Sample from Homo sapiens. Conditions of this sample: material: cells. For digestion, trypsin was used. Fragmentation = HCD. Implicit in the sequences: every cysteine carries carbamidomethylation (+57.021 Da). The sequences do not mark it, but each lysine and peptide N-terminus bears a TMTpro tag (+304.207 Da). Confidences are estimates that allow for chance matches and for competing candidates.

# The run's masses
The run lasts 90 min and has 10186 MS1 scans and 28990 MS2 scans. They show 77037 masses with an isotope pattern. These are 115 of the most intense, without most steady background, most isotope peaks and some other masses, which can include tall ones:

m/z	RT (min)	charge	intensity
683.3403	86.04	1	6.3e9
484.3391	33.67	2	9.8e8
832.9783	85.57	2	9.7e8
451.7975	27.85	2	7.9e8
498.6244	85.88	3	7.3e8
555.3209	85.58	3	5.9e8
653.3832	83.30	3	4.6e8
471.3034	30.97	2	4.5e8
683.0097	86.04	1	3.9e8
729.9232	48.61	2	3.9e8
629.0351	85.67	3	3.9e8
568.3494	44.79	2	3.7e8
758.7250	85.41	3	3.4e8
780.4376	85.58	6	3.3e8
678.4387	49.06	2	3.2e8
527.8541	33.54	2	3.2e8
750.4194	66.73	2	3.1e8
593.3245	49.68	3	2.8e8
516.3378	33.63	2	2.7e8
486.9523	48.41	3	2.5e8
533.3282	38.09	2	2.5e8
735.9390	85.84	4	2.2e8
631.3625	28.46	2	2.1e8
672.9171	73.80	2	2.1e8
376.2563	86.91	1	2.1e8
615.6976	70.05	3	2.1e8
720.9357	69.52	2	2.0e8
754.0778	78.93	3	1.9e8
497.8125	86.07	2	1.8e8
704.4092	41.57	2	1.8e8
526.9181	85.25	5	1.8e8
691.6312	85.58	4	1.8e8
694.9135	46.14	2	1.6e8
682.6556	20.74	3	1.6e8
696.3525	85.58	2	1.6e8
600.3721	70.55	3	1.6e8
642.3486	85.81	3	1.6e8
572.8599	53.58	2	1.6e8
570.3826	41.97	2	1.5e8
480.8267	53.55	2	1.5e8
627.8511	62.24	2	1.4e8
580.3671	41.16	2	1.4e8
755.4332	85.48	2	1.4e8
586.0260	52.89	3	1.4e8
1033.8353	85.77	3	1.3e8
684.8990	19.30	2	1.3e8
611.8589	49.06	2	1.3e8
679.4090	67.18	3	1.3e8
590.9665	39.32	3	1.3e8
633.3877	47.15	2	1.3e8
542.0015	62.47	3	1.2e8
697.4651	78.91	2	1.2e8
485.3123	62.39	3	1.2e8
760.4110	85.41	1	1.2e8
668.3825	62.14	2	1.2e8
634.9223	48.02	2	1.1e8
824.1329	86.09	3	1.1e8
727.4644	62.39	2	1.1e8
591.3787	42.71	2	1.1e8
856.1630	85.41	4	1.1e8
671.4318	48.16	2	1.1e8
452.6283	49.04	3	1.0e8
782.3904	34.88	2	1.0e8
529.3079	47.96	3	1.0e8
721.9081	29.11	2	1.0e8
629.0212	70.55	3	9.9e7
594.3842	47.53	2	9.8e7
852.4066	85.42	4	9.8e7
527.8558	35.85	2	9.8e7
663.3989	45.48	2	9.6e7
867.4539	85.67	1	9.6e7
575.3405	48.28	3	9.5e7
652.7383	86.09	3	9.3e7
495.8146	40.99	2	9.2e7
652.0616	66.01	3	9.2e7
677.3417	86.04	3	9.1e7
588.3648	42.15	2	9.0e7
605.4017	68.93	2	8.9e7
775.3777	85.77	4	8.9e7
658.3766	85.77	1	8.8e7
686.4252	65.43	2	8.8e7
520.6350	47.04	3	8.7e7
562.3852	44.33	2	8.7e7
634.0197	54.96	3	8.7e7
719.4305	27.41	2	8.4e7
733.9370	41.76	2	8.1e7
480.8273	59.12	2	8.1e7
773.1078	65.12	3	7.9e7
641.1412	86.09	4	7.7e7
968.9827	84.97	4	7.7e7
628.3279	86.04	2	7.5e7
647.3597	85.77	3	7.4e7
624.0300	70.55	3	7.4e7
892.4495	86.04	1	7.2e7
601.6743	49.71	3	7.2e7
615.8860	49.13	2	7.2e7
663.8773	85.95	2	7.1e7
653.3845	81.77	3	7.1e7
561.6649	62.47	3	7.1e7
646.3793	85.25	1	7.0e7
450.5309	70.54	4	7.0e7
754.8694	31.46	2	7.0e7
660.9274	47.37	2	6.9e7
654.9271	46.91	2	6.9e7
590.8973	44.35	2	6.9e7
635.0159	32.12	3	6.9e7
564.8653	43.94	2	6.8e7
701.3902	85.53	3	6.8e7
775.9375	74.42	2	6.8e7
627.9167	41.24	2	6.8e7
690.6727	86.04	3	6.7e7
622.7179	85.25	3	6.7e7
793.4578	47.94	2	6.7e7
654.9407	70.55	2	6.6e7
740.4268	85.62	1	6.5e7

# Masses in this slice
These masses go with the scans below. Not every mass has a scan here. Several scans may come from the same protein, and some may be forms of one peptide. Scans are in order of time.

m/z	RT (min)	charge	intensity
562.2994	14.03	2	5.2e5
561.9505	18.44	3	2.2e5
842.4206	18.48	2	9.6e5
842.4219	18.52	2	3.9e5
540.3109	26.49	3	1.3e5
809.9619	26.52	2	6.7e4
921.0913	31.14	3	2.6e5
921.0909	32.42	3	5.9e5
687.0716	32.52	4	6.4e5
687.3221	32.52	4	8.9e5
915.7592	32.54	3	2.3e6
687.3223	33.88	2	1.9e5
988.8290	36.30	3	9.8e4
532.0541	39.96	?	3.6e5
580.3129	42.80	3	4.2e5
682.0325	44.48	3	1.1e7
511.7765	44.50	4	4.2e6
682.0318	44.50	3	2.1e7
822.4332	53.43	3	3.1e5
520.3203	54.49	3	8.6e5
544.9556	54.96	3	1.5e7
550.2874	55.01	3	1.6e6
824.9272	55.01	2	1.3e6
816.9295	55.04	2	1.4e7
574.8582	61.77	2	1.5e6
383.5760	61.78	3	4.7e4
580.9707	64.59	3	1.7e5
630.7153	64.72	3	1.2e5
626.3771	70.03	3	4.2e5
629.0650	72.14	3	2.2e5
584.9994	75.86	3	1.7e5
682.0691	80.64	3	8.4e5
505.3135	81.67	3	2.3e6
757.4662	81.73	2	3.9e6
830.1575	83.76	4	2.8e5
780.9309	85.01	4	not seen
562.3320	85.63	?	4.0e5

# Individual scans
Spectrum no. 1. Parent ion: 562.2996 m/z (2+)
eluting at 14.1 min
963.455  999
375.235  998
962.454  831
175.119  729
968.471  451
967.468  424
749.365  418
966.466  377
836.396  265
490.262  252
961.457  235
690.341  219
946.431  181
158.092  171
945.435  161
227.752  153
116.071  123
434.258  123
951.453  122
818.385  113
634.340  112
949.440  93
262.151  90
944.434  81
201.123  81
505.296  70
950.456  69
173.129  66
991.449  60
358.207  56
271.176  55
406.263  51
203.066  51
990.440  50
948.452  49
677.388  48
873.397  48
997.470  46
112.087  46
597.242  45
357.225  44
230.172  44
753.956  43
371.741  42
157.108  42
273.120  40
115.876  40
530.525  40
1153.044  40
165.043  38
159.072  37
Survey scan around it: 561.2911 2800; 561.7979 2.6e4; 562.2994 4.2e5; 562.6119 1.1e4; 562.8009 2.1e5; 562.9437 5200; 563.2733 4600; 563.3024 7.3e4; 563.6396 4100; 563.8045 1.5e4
Identified fragments: immonium R-NH3 112.09; y1-H2O 157.11; y1-NH3 158.09; int SL-CO 173.13; y1 175.12; int SL 201.12; int DS 203.07; y2-NH3 271.18; y3-H2O 357.23; y3-NH3 358.21; y3 375.24; a1 406.26; b1 434.26; y4 490.26; b2 505.30; b3 634.34; y6 690.34; b4 749.37; b5-H2O 818.39; b5 836.40
Proposed peptide: EAEDSLR [confident, 99%]
Protein: Asparagine--tRNA ligase, cytoplasmic (NARS1, O43776)

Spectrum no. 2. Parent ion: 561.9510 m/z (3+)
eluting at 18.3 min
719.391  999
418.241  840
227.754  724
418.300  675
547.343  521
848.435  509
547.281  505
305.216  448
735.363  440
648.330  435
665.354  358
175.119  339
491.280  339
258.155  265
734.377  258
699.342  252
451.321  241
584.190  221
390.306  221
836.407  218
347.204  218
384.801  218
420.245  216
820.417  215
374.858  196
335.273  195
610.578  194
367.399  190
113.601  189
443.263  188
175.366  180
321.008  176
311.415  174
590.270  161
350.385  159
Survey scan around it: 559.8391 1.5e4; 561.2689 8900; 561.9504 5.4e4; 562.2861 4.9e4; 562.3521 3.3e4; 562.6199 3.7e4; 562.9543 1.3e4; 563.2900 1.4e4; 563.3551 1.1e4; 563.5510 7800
Identified fragments: y1 175.12; y2-H2O 258.16; cleaved tag 305.22; y3 347.20; a1 390.31; y4 418.24; b1 418.30; y5 547.28; b2 547.34; y6 648.33; b4 719.39; y7 735.36; y8 836.41; b5 848.44
Proposed peptide: IEGDETSTEAATR [confident, 99%]
Protein: DNA-directed RNA polymerases I, II, and III subunit RPABC3 (POLR2H, P52434)

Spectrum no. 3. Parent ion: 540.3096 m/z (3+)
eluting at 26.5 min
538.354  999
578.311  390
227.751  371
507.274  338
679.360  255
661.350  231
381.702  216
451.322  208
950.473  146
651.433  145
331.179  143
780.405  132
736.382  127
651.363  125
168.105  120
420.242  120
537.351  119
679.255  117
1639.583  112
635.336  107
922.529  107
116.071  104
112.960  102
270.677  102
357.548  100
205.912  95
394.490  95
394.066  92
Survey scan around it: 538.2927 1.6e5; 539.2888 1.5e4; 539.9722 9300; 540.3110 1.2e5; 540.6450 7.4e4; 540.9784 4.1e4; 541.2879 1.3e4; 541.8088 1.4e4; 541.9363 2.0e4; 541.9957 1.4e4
Identified fragments: b1 420.24; y1 451.32; b2 507.27; y2 538.35; b3 578.31; a4 651.36; y3 651.43; b4-H2O 661.35; b4 679.36; b5 780.41; b7-H2O 950.47
Proposed peptide: DSATTSTLSK [confident, 99%]
Protein: Aryl hydrocarbon receptor (AHR, P35869)

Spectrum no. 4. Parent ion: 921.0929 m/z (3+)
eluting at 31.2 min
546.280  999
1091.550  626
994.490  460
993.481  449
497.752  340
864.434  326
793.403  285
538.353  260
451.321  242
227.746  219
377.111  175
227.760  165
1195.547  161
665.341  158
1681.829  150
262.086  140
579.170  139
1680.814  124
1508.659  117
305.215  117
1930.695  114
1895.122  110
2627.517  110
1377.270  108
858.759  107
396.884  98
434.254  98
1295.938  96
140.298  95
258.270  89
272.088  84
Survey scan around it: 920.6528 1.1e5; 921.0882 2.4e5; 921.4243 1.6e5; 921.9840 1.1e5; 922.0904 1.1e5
Identified fragments: int NM[+15.9949] 262.09; cleaved tag 305.22; int DNM[+15.9949] 377.11; y1 451.32; y6^2 497.75; y2 538.35; y7^2 546.28; b4 665.34; b5 793.40; b6 864.43; b7 993.48; y6 994.49; y7 1091.55; b9 1195.55
Proposed peptide: GSSEQAESDNM[+15.9949]DVPPEDDSK [fairly confident, 90%]
Protein: Interleukin enhancer-binding factor 3 (ILF3, Q12906)

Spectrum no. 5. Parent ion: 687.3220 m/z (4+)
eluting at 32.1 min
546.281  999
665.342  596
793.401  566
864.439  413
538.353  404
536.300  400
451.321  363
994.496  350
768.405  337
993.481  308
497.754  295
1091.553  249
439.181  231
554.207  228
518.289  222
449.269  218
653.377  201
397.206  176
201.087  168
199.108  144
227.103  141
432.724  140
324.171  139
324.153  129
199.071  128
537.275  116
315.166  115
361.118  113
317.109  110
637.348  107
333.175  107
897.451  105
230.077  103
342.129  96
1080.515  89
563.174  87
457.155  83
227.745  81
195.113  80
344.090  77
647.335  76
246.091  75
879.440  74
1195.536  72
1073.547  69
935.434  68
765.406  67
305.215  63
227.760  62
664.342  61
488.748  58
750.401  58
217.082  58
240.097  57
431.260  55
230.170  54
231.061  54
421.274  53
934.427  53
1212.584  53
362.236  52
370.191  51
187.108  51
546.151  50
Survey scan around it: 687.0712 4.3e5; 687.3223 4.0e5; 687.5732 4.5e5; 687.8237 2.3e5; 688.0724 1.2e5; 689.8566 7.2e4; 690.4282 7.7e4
Identified fragments: int PP 195.11; int SE-H2O 199.07; int PE-CO 199.11; int AE 201.09; int SE 217.08; int PE 227.10; int DN 230.08; int DD 231.06; int NM 246.09; cleaved tag 305.22; int SDN 317.11; int PPE 324.15; int PED 342.13; int DNM 361.12; b1 362.24; a2 421.27; b2-H2O 431.26; int PPED 439.18; b2 449.27; y1 451.32; int PEDD 457.16; y6-H2O^2 488.75; y6^2 497.75; b3-H2O 518.29; b3 536.30; y7-H2O^2 537.28; y2 538.35; y7^2 546.28; int PPEDD 554.21; a4 637.35; b4-H2O 647.34; y3 653.38; b4 665.34; y4-H2O 750.40; a5 765.41; y4 768.41; b5 793.40; b6 864.44; y5-H2O 879.44; y5 897.45; b7 993.48; y6 994.50; y7-H2O 1073.55; b8 1080.52; y7 1091.55; b9 1195.54
Proposed peptide: GSSEQAESDNMDVPPEDDSK with an M+1 precursor [fairly confident, 95%]
Protein: Interleukin enhancer-binding factor 3 (ILF3, Q12906)

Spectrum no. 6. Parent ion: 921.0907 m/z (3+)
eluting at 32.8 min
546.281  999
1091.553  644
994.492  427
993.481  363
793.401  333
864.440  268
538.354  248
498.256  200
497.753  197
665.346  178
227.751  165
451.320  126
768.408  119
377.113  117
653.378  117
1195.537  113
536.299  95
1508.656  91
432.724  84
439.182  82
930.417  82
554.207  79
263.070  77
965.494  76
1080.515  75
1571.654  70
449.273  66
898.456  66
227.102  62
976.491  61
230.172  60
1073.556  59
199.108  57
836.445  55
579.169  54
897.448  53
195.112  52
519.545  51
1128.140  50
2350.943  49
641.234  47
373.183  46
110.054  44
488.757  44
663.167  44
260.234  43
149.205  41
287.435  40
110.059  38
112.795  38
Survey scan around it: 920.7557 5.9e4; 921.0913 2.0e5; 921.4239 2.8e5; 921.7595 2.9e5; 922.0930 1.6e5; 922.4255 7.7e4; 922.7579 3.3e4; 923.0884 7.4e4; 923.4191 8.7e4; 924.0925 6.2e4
Same precursor as scan 4, but 2 min later. Shared peaks include scan 4's b7, b9, y1, y2, y6, y6^2, y7 and y7^2.
Identified fragments: int PP 195.11; int PE-CO 199.11; int PE 227.10; int M[+15.9949]D 263.07; int DNM[+15.9949] 377.11; int PPED 439.18; b2 449.27; y1 451.32; y6^2 497.75; y6^2+i 498.26; b3 536.30; y2 538.35; y7^2 546.28; int PPEDD 554.21; y3 653.38; b4 665.35; y4 768.41; b5 793.40; a6 836.45; b6 864.44; y5 897.45; y6-H2O 976.49; b7 993.48; y6 994.49; b8 1080.52; y7 1091.55; b9 1195.54; b12 1571.65
Proposed peptide: GSSEQAESDNM[+15.9949]DVPPEDDSK [confident, 99%]
Protein: Interleukin enhancer-binding factor 3 (ILF3, Q12906)

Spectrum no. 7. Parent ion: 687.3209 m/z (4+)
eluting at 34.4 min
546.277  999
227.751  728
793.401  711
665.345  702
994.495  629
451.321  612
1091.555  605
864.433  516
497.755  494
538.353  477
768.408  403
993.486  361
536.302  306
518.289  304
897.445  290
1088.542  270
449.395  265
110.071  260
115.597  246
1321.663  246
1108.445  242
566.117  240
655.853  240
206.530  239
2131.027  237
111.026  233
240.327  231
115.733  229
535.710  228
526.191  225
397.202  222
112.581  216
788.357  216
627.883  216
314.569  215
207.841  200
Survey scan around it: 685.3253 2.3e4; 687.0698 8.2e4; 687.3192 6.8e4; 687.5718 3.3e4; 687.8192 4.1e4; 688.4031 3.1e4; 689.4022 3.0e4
Identified fragments: y1 451.32; y6^2 497.76; b3-H2O 518.29; b3 536.30; y2 538.35; y7^2 546.28; b4 665.35; y4 768.41; b5 793.40; b6 864.43; y5 897.45; b7 993.49; y6 994.50; y7 1091.56
Proposed peptide: GSSEQAESDNMDVPPEDDSK with an M+1 precursor [fairly confident, 85%]; GSSEQAESDN[+0.9840]MDVPPEDDSK [doubtful, 15%]
Protein: Interleukin enhancer-binding factor 3 (ILF3, Q12906)

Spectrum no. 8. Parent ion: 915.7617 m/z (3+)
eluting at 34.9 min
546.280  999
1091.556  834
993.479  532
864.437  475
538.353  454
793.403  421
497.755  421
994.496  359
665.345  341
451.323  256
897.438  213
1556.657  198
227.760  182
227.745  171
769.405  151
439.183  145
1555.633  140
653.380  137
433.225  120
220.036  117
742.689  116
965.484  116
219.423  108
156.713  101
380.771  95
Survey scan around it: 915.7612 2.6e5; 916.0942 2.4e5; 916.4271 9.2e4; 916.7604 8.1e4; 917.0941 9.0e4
Against scan 6, the neutral mass is about 15.99 Da lighter. The peaks in common include that scan's b7, y1, y2, y3, y6, y6^2, y7 and y7^2.
Identified fragments: int PPED 439.18; y1 451.32; y6^2 497.76; y2 538.35; y7^2 546.28; y3 653.38; b4 665.35; b5 793.40; b6 864.44; a7 965.48; b7 993.48; y6 994.50; y7 1091.56
Proposed peptide: GSSEQAESDNMDVPPEDDSK [confident, 99%]
Protein: Interleukin enhancer-binding factor 3 (ILF3, Q12906)

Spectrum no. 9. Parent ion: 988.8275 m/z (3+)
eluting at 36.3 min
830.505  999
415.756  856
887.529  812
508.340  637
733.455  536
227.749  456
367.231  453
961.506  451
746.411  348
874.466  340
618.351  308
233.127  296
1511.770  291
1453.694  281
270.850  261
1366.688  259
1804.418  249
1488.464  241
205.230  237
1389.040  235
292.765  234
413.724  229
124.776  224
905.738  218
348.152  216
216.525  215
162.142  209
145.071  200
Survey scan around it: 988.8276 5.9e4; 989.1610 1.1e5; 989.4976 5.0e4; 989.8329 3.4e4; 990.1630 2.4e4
Identified fragments: int SPY 348.15; y4^2 367.23; y5^2 415.76; y2 508.34; b3 618.35; y4 733.46; b4 746.41; y5 830.51; b5 874.47; y6 887.53; b6 961.51; b9 1366.69; b10 1453.69; y11 1511.77
Proposed peptide: QGQQQSYNQSPYSNYGPPQGK [confident, 99%]
Protein: Interleukin enhancer-binding factor 3 (ILF3, Q12906)

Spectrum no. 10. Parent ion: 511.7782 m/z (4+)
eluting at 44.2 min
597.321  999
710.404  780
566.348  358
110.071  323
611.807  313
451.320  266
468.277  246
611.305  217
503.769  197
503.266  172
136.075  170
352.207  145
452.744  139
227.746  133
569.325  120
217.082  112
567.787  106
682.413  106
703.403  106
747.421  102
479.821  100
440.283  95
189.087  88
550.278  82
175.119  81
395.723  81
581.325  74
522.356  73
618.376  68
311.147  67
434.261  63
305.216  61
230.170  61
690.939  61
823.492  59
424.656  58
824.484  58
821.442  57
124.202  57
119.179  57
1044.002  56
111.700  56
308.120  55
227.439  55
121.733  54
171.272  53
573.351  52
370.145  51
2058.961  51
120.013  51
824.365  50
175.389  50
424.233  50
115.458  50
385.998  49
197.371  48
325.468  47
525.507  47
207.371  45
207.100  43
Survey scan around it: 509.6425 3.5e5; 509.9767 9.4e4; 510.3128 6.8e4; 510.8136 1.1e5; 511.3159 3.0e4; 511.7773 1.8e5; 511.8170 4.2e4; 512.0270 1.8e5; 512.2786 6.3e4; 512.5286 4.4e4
Identified fragments: immonium H 110.07; immonium Y 136.08; int SE-CO 189.09; int SE 217.08; cleaved tag 305.22; y3^2 352.21; y4^2 395.72; y5^2 424.23; a1 440.28; y1 451.32; y6^2 452.74; b1 468.28; y7^2 503.27; y7^2+i 503.77; y2 566.35; y8^2 567.79; a2 569.33; b2 597.32; y9^2 611.31; y9^2+i 611.81; a3 682.41; y3 703.40; b3 710.40; b4 823.49
Proposed peptide: YELISETGGSHDK [confident, 99%]
Protein: Interleukin enhancer-binding factor 3 (ILF3, Q12906) (or a close relative)

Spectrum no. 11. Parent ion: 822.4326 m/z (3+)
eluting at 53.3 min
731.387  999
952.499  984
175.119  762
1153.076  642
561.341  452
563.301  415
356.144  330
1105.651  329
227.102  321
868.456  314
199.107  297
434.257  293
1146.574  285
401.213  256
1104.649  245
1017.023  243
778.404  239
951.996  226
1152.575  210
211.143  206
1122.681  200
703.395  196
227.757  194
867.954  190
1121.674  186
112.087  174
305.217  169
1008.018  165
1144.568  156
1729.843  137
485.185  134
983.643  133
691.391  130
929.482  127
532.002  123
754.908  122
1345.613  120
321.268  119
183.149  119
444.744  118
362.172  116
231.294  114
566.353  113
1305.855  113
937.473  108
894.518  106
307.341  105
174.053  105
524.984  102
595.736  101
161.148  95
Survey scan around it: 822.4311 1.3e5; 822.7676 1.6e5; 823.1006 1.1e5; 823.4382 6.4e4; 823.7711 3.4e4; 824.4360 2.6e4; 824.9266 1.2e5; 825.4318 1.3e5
Identified fragments: immonium R-NH3 112.09; y1 175.12; int PEE 356.14; y3 401.21; b1 434.26; int PEEE 485.19; y9^2 561.34; b2 563.30; a4 703.40; b4 731.39; y12^2 754.91; y14^2 867.95; y14^2+i 868.46; y7-NH3 894.52; y16^2 952.00; y9-NH3 1104.65; y9-NH3+i 1105.65; y9 1121.67; y9+i 1122.68
Proposed peptide: EEPAPEEEEPLLLQRPER [fairly confident, 90%]
Protein: U3 small nucleolar RNA-associated protein 14 homolog A (UTP14A, Q9BVJ6)

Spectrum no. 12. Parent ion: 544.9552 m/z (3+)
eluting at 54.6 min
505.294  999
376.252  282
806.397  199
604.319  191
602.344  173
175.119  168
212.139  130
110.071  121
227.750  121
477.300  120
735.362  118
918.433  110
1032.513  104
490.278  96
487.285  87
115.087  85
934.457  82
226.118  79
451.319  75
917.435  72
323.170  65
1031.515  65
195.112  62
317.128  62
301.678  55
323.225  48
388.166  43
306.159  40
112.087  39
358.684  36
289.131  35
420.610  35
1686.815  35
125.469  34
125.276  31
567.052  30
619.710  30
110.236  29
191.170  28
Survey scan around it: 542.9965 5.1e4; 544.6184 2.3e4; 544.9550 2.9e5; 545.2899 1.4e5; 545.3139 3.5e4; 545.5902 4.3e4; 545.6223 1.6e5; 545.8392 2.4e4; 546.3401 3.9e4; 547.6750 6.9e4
Identified fragments: immonium R-NH3 112.09; y1 175.12; int PP 195.11; int PQ 226.12; y2-NH3 289.13; y2 306.16; int AMN 317.13; int PPQ 323.17; b1 376.25; int AMNA 388.17; a2 477.30; b2-H2O 487.29; y4 490.28; b2 505.29; b3 602.34; y5 604.32; y6 735.36; y7 806.40; y8-NH3 917.44; y8 934.46; y9 1031.52
Proposed peptide: AEPPQAMNALMR [confident, 99%]
Protein: Interleukin enhancer-binding factor 3 (ILF3, Q12906)

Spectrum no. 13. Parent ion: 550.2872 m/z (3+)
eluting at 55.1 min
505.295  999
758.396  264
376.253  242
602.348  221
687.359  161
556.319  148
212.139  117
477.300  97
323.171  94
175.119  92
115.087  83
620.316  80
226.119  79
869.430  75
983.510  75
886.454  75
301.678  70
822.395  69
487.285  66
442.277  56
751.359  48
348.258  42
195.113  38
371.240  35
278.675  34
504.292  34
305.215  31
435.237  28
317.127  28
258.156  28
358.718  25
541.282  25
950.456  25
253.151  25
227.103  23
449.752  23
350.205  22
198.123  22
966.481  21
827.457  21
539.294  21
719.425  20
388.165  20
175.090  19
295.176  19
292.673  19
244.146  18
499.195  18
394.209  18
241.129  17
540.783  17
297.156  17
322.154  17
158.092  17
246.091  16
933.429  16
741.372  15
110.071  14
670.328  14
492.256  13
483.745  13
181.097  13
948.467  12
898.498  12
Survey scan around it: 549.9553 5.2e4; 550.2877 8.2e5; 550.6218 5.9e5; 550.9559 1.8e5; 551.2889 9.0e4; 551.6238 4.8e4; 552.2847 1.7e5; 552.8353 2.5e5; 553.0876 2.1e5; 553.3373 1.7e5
Relative to scan 12, this peptide measures about 16.00 Da heavier. Recurring here: that scan's b1, b2, b3 and y1. Moved by the same mass: that scan's y2 to 322.15, y5 to 620.32, y6 to 751.36, y7 to 822.40, y8 to 950.46.
Identified fragments: y1-NH3 158.09; y1 175.12; int PP 195.11; int PQ-CO 198.12; int PQ 226.12; int EP 227.10; int MN 246.09; y2-CH4SO 258.16; int PQA 297.16; cleaved tag 305.22; int AMN 317.13; y2 322.15; int PPQ 323.17; a1 348.26; y3-CH4SO 371.24; b1 376.25; int AMNA 388.17; int PPQA 394.21; y3 435.24; y4-CH4SO 442.28; a2 477.30; b2-H2O 487.29; b2 505.30; y5-CH4SO 556.32; b3 602.35; y5 620.32; y6-CH4SO 687.36; y6 751.36; y7-CH4SO 758.40; y7 822.40; b5 827.46; y8-CH4SO 886.45; b6 898.50; y8-NH3 933.43; y8 950.46; y9-CH4SO 983.51
Proposed peptide: AEPPQAMNALM[+15.9949]R [confident, 99%]
Protein: Interleukin enhancer-binding factor 3 (ILF3, Q12906)

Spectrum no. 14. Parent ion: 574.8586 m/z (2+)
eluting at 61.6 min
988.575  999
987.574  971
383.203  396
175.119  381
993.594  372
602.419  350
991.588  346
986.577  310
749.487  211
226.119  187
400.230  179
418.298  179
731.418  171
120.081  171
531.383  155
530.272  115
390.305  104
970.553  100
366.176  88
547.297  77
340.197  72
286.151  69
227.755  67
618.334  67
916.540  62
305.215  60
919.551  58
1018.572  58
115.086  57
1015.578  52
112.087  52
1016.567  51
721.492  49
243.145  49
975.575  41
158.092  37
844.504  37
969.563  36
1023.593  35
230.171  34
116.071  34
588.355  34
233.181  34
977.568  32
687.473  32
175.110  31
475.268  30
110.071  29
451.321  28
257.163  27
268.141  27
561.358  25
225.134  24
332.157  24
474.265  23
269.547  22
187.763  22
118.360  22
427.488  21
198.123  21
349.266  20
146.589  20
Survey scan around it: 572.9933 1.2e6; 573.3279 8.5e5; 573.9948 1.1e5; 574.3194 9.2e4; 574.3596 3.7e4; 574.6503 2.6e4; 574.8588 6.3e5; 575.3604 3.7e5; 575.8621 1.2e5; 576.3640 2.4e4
Identified fragments: immonium R-NH3 112.09; immonium F 120.08; y1-NH3 158.09; y1 175.12; y2-NH3 286.15; cleaved tag 305.22; y3-NH3 383.20; a1 390.31; y3 400.23; b1 418.30; y4-NH3 530.27; b2 531.38; y4 547.30; b3 602.42; y5 618.33; a4 721.49; y6 731.42; b4 749.49
Proposed peptide: ILAFPQR [fairly confident, 95%]
Protein: sn-1-specific diacylglycerol lipase ABHD11 (ABHD11, Q8NFV4)

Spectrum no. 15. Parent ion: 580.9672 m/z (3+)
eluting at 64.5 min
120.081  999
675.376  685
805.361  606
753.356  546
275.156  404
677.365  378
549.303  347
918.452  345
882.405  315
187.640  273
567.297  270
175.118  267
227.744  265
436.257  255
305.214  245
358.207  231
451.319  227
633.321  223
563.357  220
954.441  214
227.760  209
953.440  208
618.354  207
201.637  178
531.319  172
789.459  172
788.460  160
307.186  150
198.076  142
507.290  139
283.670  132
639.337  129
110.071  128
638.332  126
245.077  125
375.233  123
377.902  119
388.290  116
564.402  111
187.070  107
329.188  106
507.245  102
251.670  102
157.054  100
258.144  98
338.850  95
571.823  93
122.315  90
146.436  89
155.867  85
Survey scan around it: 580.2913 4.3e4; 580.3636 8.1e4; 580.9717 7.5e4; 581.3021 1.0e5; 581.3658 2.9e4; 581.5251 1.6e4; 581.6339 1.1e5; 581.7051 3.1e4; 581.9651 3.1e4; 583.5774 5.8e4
Identified fragments: y1 175.12; int LGS 258.14; cleaved tag 305.21; y7-H2O^2 329.19; b1 436.26; y5 531.32; b2 567.30; y6 618.35; b3 638.33; y7 675.38; b4 753.36; y8 788.46; b5 882.41; b6 953.44; b6+i 954.44
Proposed peptide: MMADEALGSGLVSR [confident, 98%]
Protein: Delta(3,5)-Delta(2,4)-dienoyl-CoA isomerase, mitochondrial (ECH1, Q13011)

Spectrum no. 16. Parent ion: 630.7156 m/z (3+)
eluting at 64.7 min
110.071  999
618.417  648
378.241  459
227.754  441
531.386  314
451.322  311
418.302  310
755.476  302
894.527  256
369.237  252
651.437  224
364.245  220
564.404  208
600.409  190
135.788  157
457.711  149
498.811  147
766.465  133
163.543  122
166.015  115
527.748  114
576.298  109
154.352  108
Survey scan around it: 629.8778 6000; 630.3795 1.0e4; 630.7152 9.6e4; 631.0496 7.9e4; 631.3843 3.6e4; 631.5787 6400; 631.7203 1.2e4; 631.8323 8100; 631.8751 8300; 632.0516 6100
Identified fragments: immonium H 110.07; b4-H2O^2 369.24; b4^2 378.24; b1 418.30; y1 451.32; b6^2 498.81; b2 531.39; y2 564.40; b3-H2O 600.41; b3 618.42; y3 651.44; b4 755.48; y4 766.47; y5 894.53
Proposed peptide: ILSHLQQDSLK [confident, 99%]
Protein: Probable ATP-dependent RNA helicase DDX56 (DDX56, Q9NY93)

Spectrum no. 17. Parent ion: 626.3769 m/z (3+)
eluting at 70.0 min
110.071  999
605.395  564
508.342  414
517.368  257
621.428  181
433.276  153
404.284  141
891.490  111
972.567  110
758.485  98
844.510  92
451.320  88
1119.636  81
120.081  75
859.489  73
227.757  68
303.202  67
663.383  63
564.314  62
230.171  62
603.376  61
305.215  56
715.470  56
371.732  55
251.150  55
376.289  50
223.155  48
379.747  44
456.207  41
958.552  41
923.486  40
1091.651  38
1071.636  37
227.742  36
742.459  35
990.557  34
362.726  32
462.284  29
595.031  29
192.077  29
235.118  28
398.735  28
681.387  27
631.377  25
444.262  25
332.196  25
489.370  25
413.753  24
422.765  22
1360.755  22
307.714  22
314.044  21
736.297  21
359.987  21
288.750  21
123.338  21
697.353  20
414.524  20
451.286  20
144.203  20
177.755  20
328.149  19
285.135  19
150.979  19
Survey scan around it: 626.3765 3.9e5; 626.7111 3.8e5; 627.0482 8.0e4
Identified fragments: immonium H 110.07; immonium F 120.08; int HL-CO 223.16; int HL 251.15; int FH 285.14; cleaved tag 305.22; int PTE 328.15; a1 376.29; y4^2 379.75; b1 404.28; y1 451.32; int PTEQ 456.21; a2 489.37; y2 508.34; b2 517.37; y3 621.43; b4 715.47; y4 758.49; b5 844.51; b6 972.57; b7 1119.64; y9 1360.76
Proposed peptide: VLPTEQFHLGK [confident, 99%]
Protein: Probable ATP-dependent RNA helicase DDX56 (DDX56, Q9NY93)

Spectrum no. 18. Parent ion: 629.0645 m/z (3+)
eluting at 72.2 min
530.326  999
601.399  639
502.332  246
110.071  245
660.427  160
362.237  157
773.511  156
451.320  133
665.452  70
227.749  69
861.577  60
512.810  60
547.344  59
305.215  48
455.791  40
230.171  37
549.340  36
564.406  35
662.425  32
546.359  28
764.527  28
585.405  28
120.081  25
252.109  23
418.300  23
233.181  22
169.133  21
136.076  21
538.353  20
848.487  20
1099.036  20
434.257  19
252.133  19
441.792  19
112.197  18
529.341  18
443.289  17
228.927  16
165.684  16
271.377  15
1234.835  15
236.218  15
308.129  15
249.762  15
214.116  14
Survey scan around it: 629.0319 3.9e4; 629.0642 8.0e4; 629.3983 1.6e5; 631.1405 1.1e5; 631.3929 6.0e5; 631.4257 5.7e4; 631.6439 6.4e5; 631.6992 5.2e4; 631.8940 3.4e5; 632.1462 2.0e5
Identified fragments: immonium H 110.07; cleaved tag 305.22; b1 434.26; y1 451.32; b5^2 455.79; b6^2 512.81; b2 547.34; y2 564.41; b3 660.43; y3 665.45; y4 764.53; b4 773.51; y5 861.58
Proposed peptide: ELILHNPVTLK [confident, 99%]
Protein: Probable ATP-dependent RNA helicase DDX56 (DDX56, Q9NY93)

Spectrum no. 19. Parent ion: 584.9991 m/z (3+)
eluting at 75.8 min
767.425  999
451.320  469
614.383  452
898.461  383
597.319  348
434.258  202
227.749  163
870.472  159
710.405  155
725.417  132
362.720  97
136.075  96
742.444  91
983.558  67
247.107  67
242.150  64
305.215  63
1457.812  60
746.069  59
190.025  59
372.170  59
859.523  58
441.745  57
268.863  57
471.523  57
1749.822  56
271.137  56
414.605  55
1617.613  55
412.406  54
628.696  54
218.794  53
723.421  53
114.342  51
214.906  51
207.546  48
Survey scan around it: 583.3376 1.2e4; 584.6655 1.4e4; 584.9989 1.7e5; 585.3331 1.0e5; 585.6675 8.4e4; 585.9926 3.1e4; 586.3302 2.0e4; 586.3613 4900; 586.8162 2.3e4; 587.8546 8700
Identified fragments: immonium Y 136.08; int LQ 242.15; cleaved tag 305.22; b1 434.26; y1 451.32; b2 597.32; y2 614.38; b3 710.41; y3-NH3 725.42; y3 742.44; b4 767.43; a5 870.47; b5 898.46
Proposed peptide: EYLGMLQYK [confident, 99%]
Protein: Unconventional myosin-Vc (MYO5C, Q9NQX4)

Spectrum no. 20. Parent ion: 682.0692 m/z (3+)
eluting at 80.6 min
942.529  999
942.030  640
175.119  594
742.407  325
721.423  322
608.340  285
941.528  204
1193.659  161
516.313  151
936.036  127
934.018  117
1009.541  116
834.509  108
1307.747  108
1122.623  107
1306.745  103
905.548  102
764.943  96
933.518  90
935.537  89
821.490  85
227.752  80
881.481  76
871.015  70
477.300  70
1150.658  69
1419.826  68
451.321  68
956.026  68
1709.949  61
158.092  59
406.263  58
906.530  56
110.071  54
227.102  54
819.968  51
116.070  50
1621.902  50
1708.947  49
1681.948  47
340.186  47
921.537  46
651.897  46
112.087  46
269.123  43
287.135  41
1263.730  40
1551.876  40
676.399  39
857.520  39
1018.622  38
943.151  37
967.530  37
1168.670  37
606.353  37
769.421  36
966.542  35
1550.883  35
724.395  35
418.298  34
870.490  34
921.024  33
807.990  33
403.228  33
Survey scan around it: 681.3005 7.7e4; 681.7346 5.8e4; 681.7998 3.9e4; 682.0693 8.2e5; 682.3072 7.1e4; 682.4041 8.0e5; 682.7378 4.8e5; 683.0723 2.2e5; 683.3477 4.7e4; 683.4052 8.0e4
Identified fragments: immonium R-NH3 112.09; y1-NH3 158.09; y1 175.12; int PE 227.10; y2-NH3 287.14; int PEL 340.19; y3 403.23; b1 406.26; b2 477.30; y4 516.31; b3 608.34; b9^2 651.90; prec-NH3^3 676.40; b4 721.42; y6-H2O 724.40; y6 742.41; b11^2 764.94; y14^2 819.97; b12^2 821.49; b5 834.51; b13^2 871.02; y7-NH3 881.48; b6 905.55; b14^2 935.54; b14^2+i 936.04; y8-NH3 1009.54; b7 1018.62; y9-NH3 1122.62; y10-NH3 1193.66; y11-NH3 1306.75; y11-NH3+i 1307.75; y12-NH3 1419.83; y13-NH3 1550.88; y13-NH3+i 1551.88; y14-NH3 1621.90
Proposed peptide: TAMLLALQRPELVER [confident, 99%]
Protein: sn-1-specific diacylglycerol lipase ABHD11 (ABHD11, Q8NFV4)

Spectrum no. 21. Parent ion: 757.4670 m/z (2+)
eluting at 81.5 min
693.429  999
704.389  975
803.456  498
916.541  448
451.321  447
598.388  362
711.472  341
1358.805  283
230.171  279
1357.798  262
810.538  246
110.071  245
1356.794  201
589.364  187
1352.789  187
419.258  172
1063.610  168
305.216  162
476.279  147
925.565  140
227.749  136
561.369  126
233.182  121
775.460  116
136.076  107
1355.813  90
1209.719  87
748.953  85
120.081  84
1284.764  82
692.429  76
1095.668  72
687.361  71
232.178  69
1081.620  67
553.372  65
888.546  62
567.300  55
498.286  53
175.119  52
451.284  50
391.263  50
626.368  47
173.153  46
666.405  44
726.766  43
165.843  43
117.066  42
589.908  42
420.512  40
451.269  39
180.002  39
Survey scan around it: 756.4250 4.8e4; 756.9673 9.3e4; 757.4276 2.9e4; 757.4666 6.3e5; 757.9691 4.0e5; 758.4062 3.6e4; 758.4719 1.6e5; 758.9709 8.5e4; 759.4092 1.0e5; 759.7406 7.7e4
Identified fragments: immonium F 120.08; cleaved tag 305.22; a1 391.26; b1 419.26; y1 451.32; b2 476.28; a3 561.37; b3 589.36; y2 598.39; b4-NH3 687.36; b4 704.39; y3 711.47; prec-NH3^2 748.95; a5 775.46; b5 803.46; y4 810.54; a6 888.55; b6 916.54; y5 925.57; b7 1063.61; y7 1095.67
Proposed peptide: NGLDVLFK [confident, 99%]
Protein: Mitochondrial 2-oxoglutarate/malate carrier protein (SLC25A11, Q02978)

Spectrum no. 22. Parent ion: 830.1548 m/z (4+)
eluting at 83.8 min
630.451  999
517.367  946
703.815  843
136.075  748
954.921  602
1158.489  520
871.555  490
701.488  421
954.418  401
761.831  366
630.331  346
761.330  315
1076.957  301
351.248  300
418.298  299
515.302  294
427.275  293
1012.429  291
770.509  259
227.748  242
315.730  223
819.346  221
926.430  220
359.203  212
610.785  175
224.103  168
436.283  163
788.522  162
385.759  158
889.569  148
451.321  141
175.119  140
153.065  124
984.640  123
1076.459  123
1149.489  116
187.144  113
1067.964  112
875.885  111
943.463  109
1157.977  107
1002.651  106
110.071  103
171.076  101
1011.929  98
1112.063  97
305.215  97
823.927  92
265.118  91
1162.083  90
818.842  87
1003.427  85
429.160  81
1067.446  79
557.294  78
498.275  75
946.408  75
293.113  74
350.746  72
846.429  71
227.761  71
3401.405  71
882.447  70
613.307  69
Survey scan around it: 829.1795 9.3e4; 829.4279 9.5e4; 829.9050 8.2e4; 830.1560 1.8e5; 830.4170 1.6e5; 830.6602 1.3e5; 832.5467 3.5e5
Identified fragments: -
Proposed peptide: none found

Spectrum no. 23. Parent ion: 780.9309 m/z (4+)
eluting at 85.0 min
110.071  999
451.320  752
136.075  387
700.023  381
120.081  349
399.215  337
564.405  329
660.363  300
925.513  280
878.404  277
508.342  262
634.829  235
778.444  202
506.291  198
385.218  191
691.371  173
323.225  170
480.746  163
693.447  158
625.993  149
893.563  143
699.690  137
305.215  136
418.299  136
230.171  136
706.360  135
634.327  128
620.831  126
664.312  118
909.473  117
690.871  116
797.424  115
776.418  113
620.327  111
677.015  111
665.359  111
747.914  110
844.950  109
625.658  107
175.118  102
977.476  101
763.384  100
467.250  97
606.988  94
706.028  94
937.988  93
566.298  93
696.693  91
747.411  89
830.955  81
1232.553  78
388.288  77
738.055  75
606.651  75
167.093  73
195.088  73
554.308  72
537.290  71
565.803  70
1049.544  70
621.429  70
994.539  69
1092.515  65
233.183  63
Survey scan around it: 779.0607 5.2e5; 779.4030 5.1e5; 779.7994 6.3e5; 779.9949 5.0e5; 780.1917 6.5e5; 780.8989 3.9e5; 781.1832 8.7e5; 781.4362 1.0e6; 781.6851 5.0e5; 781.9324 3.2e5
Identified fragments: immonium H 110.07; immonium Y 136.08; int GH-CO 167.09; int GH 195.09; cleaved tag 305.22; b5^2 399.22; y1 451.32; b6^2 480.75; b2 506.29; b7^2 537.29; y2 564.41; b8^2 565.80; b9^2 634.33; b4 660.36; b10^2 690.87; b10^2+i 691.37; y3 693.45; b11^2 747.41; b11^2+i 747.91; b5 797.42; y5 893.56
Proposed peptide: SNPGHYLGHLIGHEGPGSLLSELK [confident, 99%]
Protein: Insulin-degrading enzyme (IDE, P14735)

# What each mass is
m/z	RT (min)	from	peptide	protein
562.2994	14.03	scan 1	EAEDSLR	NARS1
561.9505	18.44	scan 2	IEGDETSTEAATR	POLR2H
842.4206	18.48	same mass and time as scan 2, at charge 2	IEGDETSTEAATR	POLR2H
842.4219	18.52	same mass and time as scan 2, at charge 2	IEGDETSTEAATR	POLR2H
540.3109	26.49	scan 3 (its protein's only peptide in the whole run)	DSATTSTLSK	AHR (rests on one peptide)
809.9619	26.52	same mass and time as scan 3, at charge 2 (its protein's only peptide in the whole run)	DSATTSTLSK	AHR (rests on one peptide)
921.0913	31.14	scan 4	GSSEQAESDNM[+15.9949]DVPPEDDSK	ILF3
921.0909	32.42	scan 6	GSSEQAESDNM[+15.9949]DVPPEDDSK	ILF3
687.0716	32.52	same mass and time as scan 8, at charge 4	GSSEQAESDNMDVPPEDDSK	ILF3
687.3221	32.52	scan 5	GSSEQAESDNMDVPPEDDSK with an M+1 precursor	ILF3
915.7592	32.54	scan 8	GSSEQAESDNMDVPPEDDSK	ILF3
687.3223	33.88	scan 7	GSSEQAESDNMDVPPEDDSK with an M+1 precursor	ILF3
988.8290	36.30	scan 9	QGQQQSYNQSPYSNYGPPQGK	ILF3
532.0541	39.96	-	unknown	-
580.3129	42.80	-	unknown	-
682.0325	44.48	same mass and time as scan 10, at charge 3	YELISETGGSHDK	ILF3 (or a close relative)
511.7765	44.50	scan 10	YELISETGGSHDK	ILF3 (or a close relative)
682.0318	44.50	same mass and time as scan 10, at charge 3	YELISETGGSHDK	ILF3 (or a close relative)
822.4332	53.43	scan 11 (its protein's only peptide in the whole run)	EEPAPEEEEPLLLQRPER	UTP14A (rests on one peptide)
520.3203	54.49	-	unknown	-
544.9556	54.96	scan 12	AEPPQAMNALMR	ILF3
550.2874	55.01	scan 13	AEPPQAMNALM[+15.9949]R	ILF3
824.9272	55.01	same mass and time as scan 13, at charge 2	AEPPQAMNALM[+15.9949]R	ILF3
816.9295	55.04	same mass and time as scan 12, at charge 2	AEPPQAMNALMR	ILF3
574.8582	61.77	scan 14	ILAFPQR	ABHD11
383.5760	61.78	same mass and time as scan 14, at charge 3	ILAFPQR	ABHD11
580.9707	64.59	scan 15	MMADEALGSGLVSR	ECH1
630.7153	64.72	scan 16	ILSHLQQDSLK	DDX56
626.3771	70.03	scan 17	VLPTEQFHLGK	DDX56
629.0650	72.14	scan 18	ELILHNPVTLK	DDX56
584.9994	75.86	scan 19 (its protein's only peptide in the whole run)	EYLGMLQYK	MYO5C (rests on one peptide)
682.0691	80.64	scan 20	TAMLLALQRPELVER	ABHD11
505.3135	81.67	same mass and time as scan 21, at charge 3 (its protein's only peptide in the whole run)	NGLDVLFK	SLC25A11 (rests on one peptide)
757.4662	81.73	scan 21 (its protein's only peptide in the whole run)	NGLDVLFK	SLC25A11 (rests on one peptide)
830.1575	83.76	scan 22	unknown	-
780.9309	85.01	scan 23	SNPGHYLGHLIGHEGPGSLLSELK	IDE
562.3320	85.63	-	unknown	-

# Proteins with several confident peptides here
- Scans 4, 5, 6, 7, 8, 9, 10, 12 and 13: 4 peptides of Interleukin enhancer-binding factor 3 (ILF3, Q12906). These scans cover residues 55-74, 397-408, 541-553 and 753-773 of its 894 residues. 1 of the peptides could also come from a close relative.
- Scans 14 and 20: 2 peptides of sn-1-specific diacylglycerol lipase ABHD11 (ABHD11, Q8NFV4). These scans cover residues 137-151 and 237-243 of its 306 residues.
- Scans 16, 17 and 18: 3 peptides of Probable ATP-dependent RNA helicase DDX56 (DDX56, Q9NY93). These scans cover residues 145-155, 209-219 and 389-399 of its 547 residues.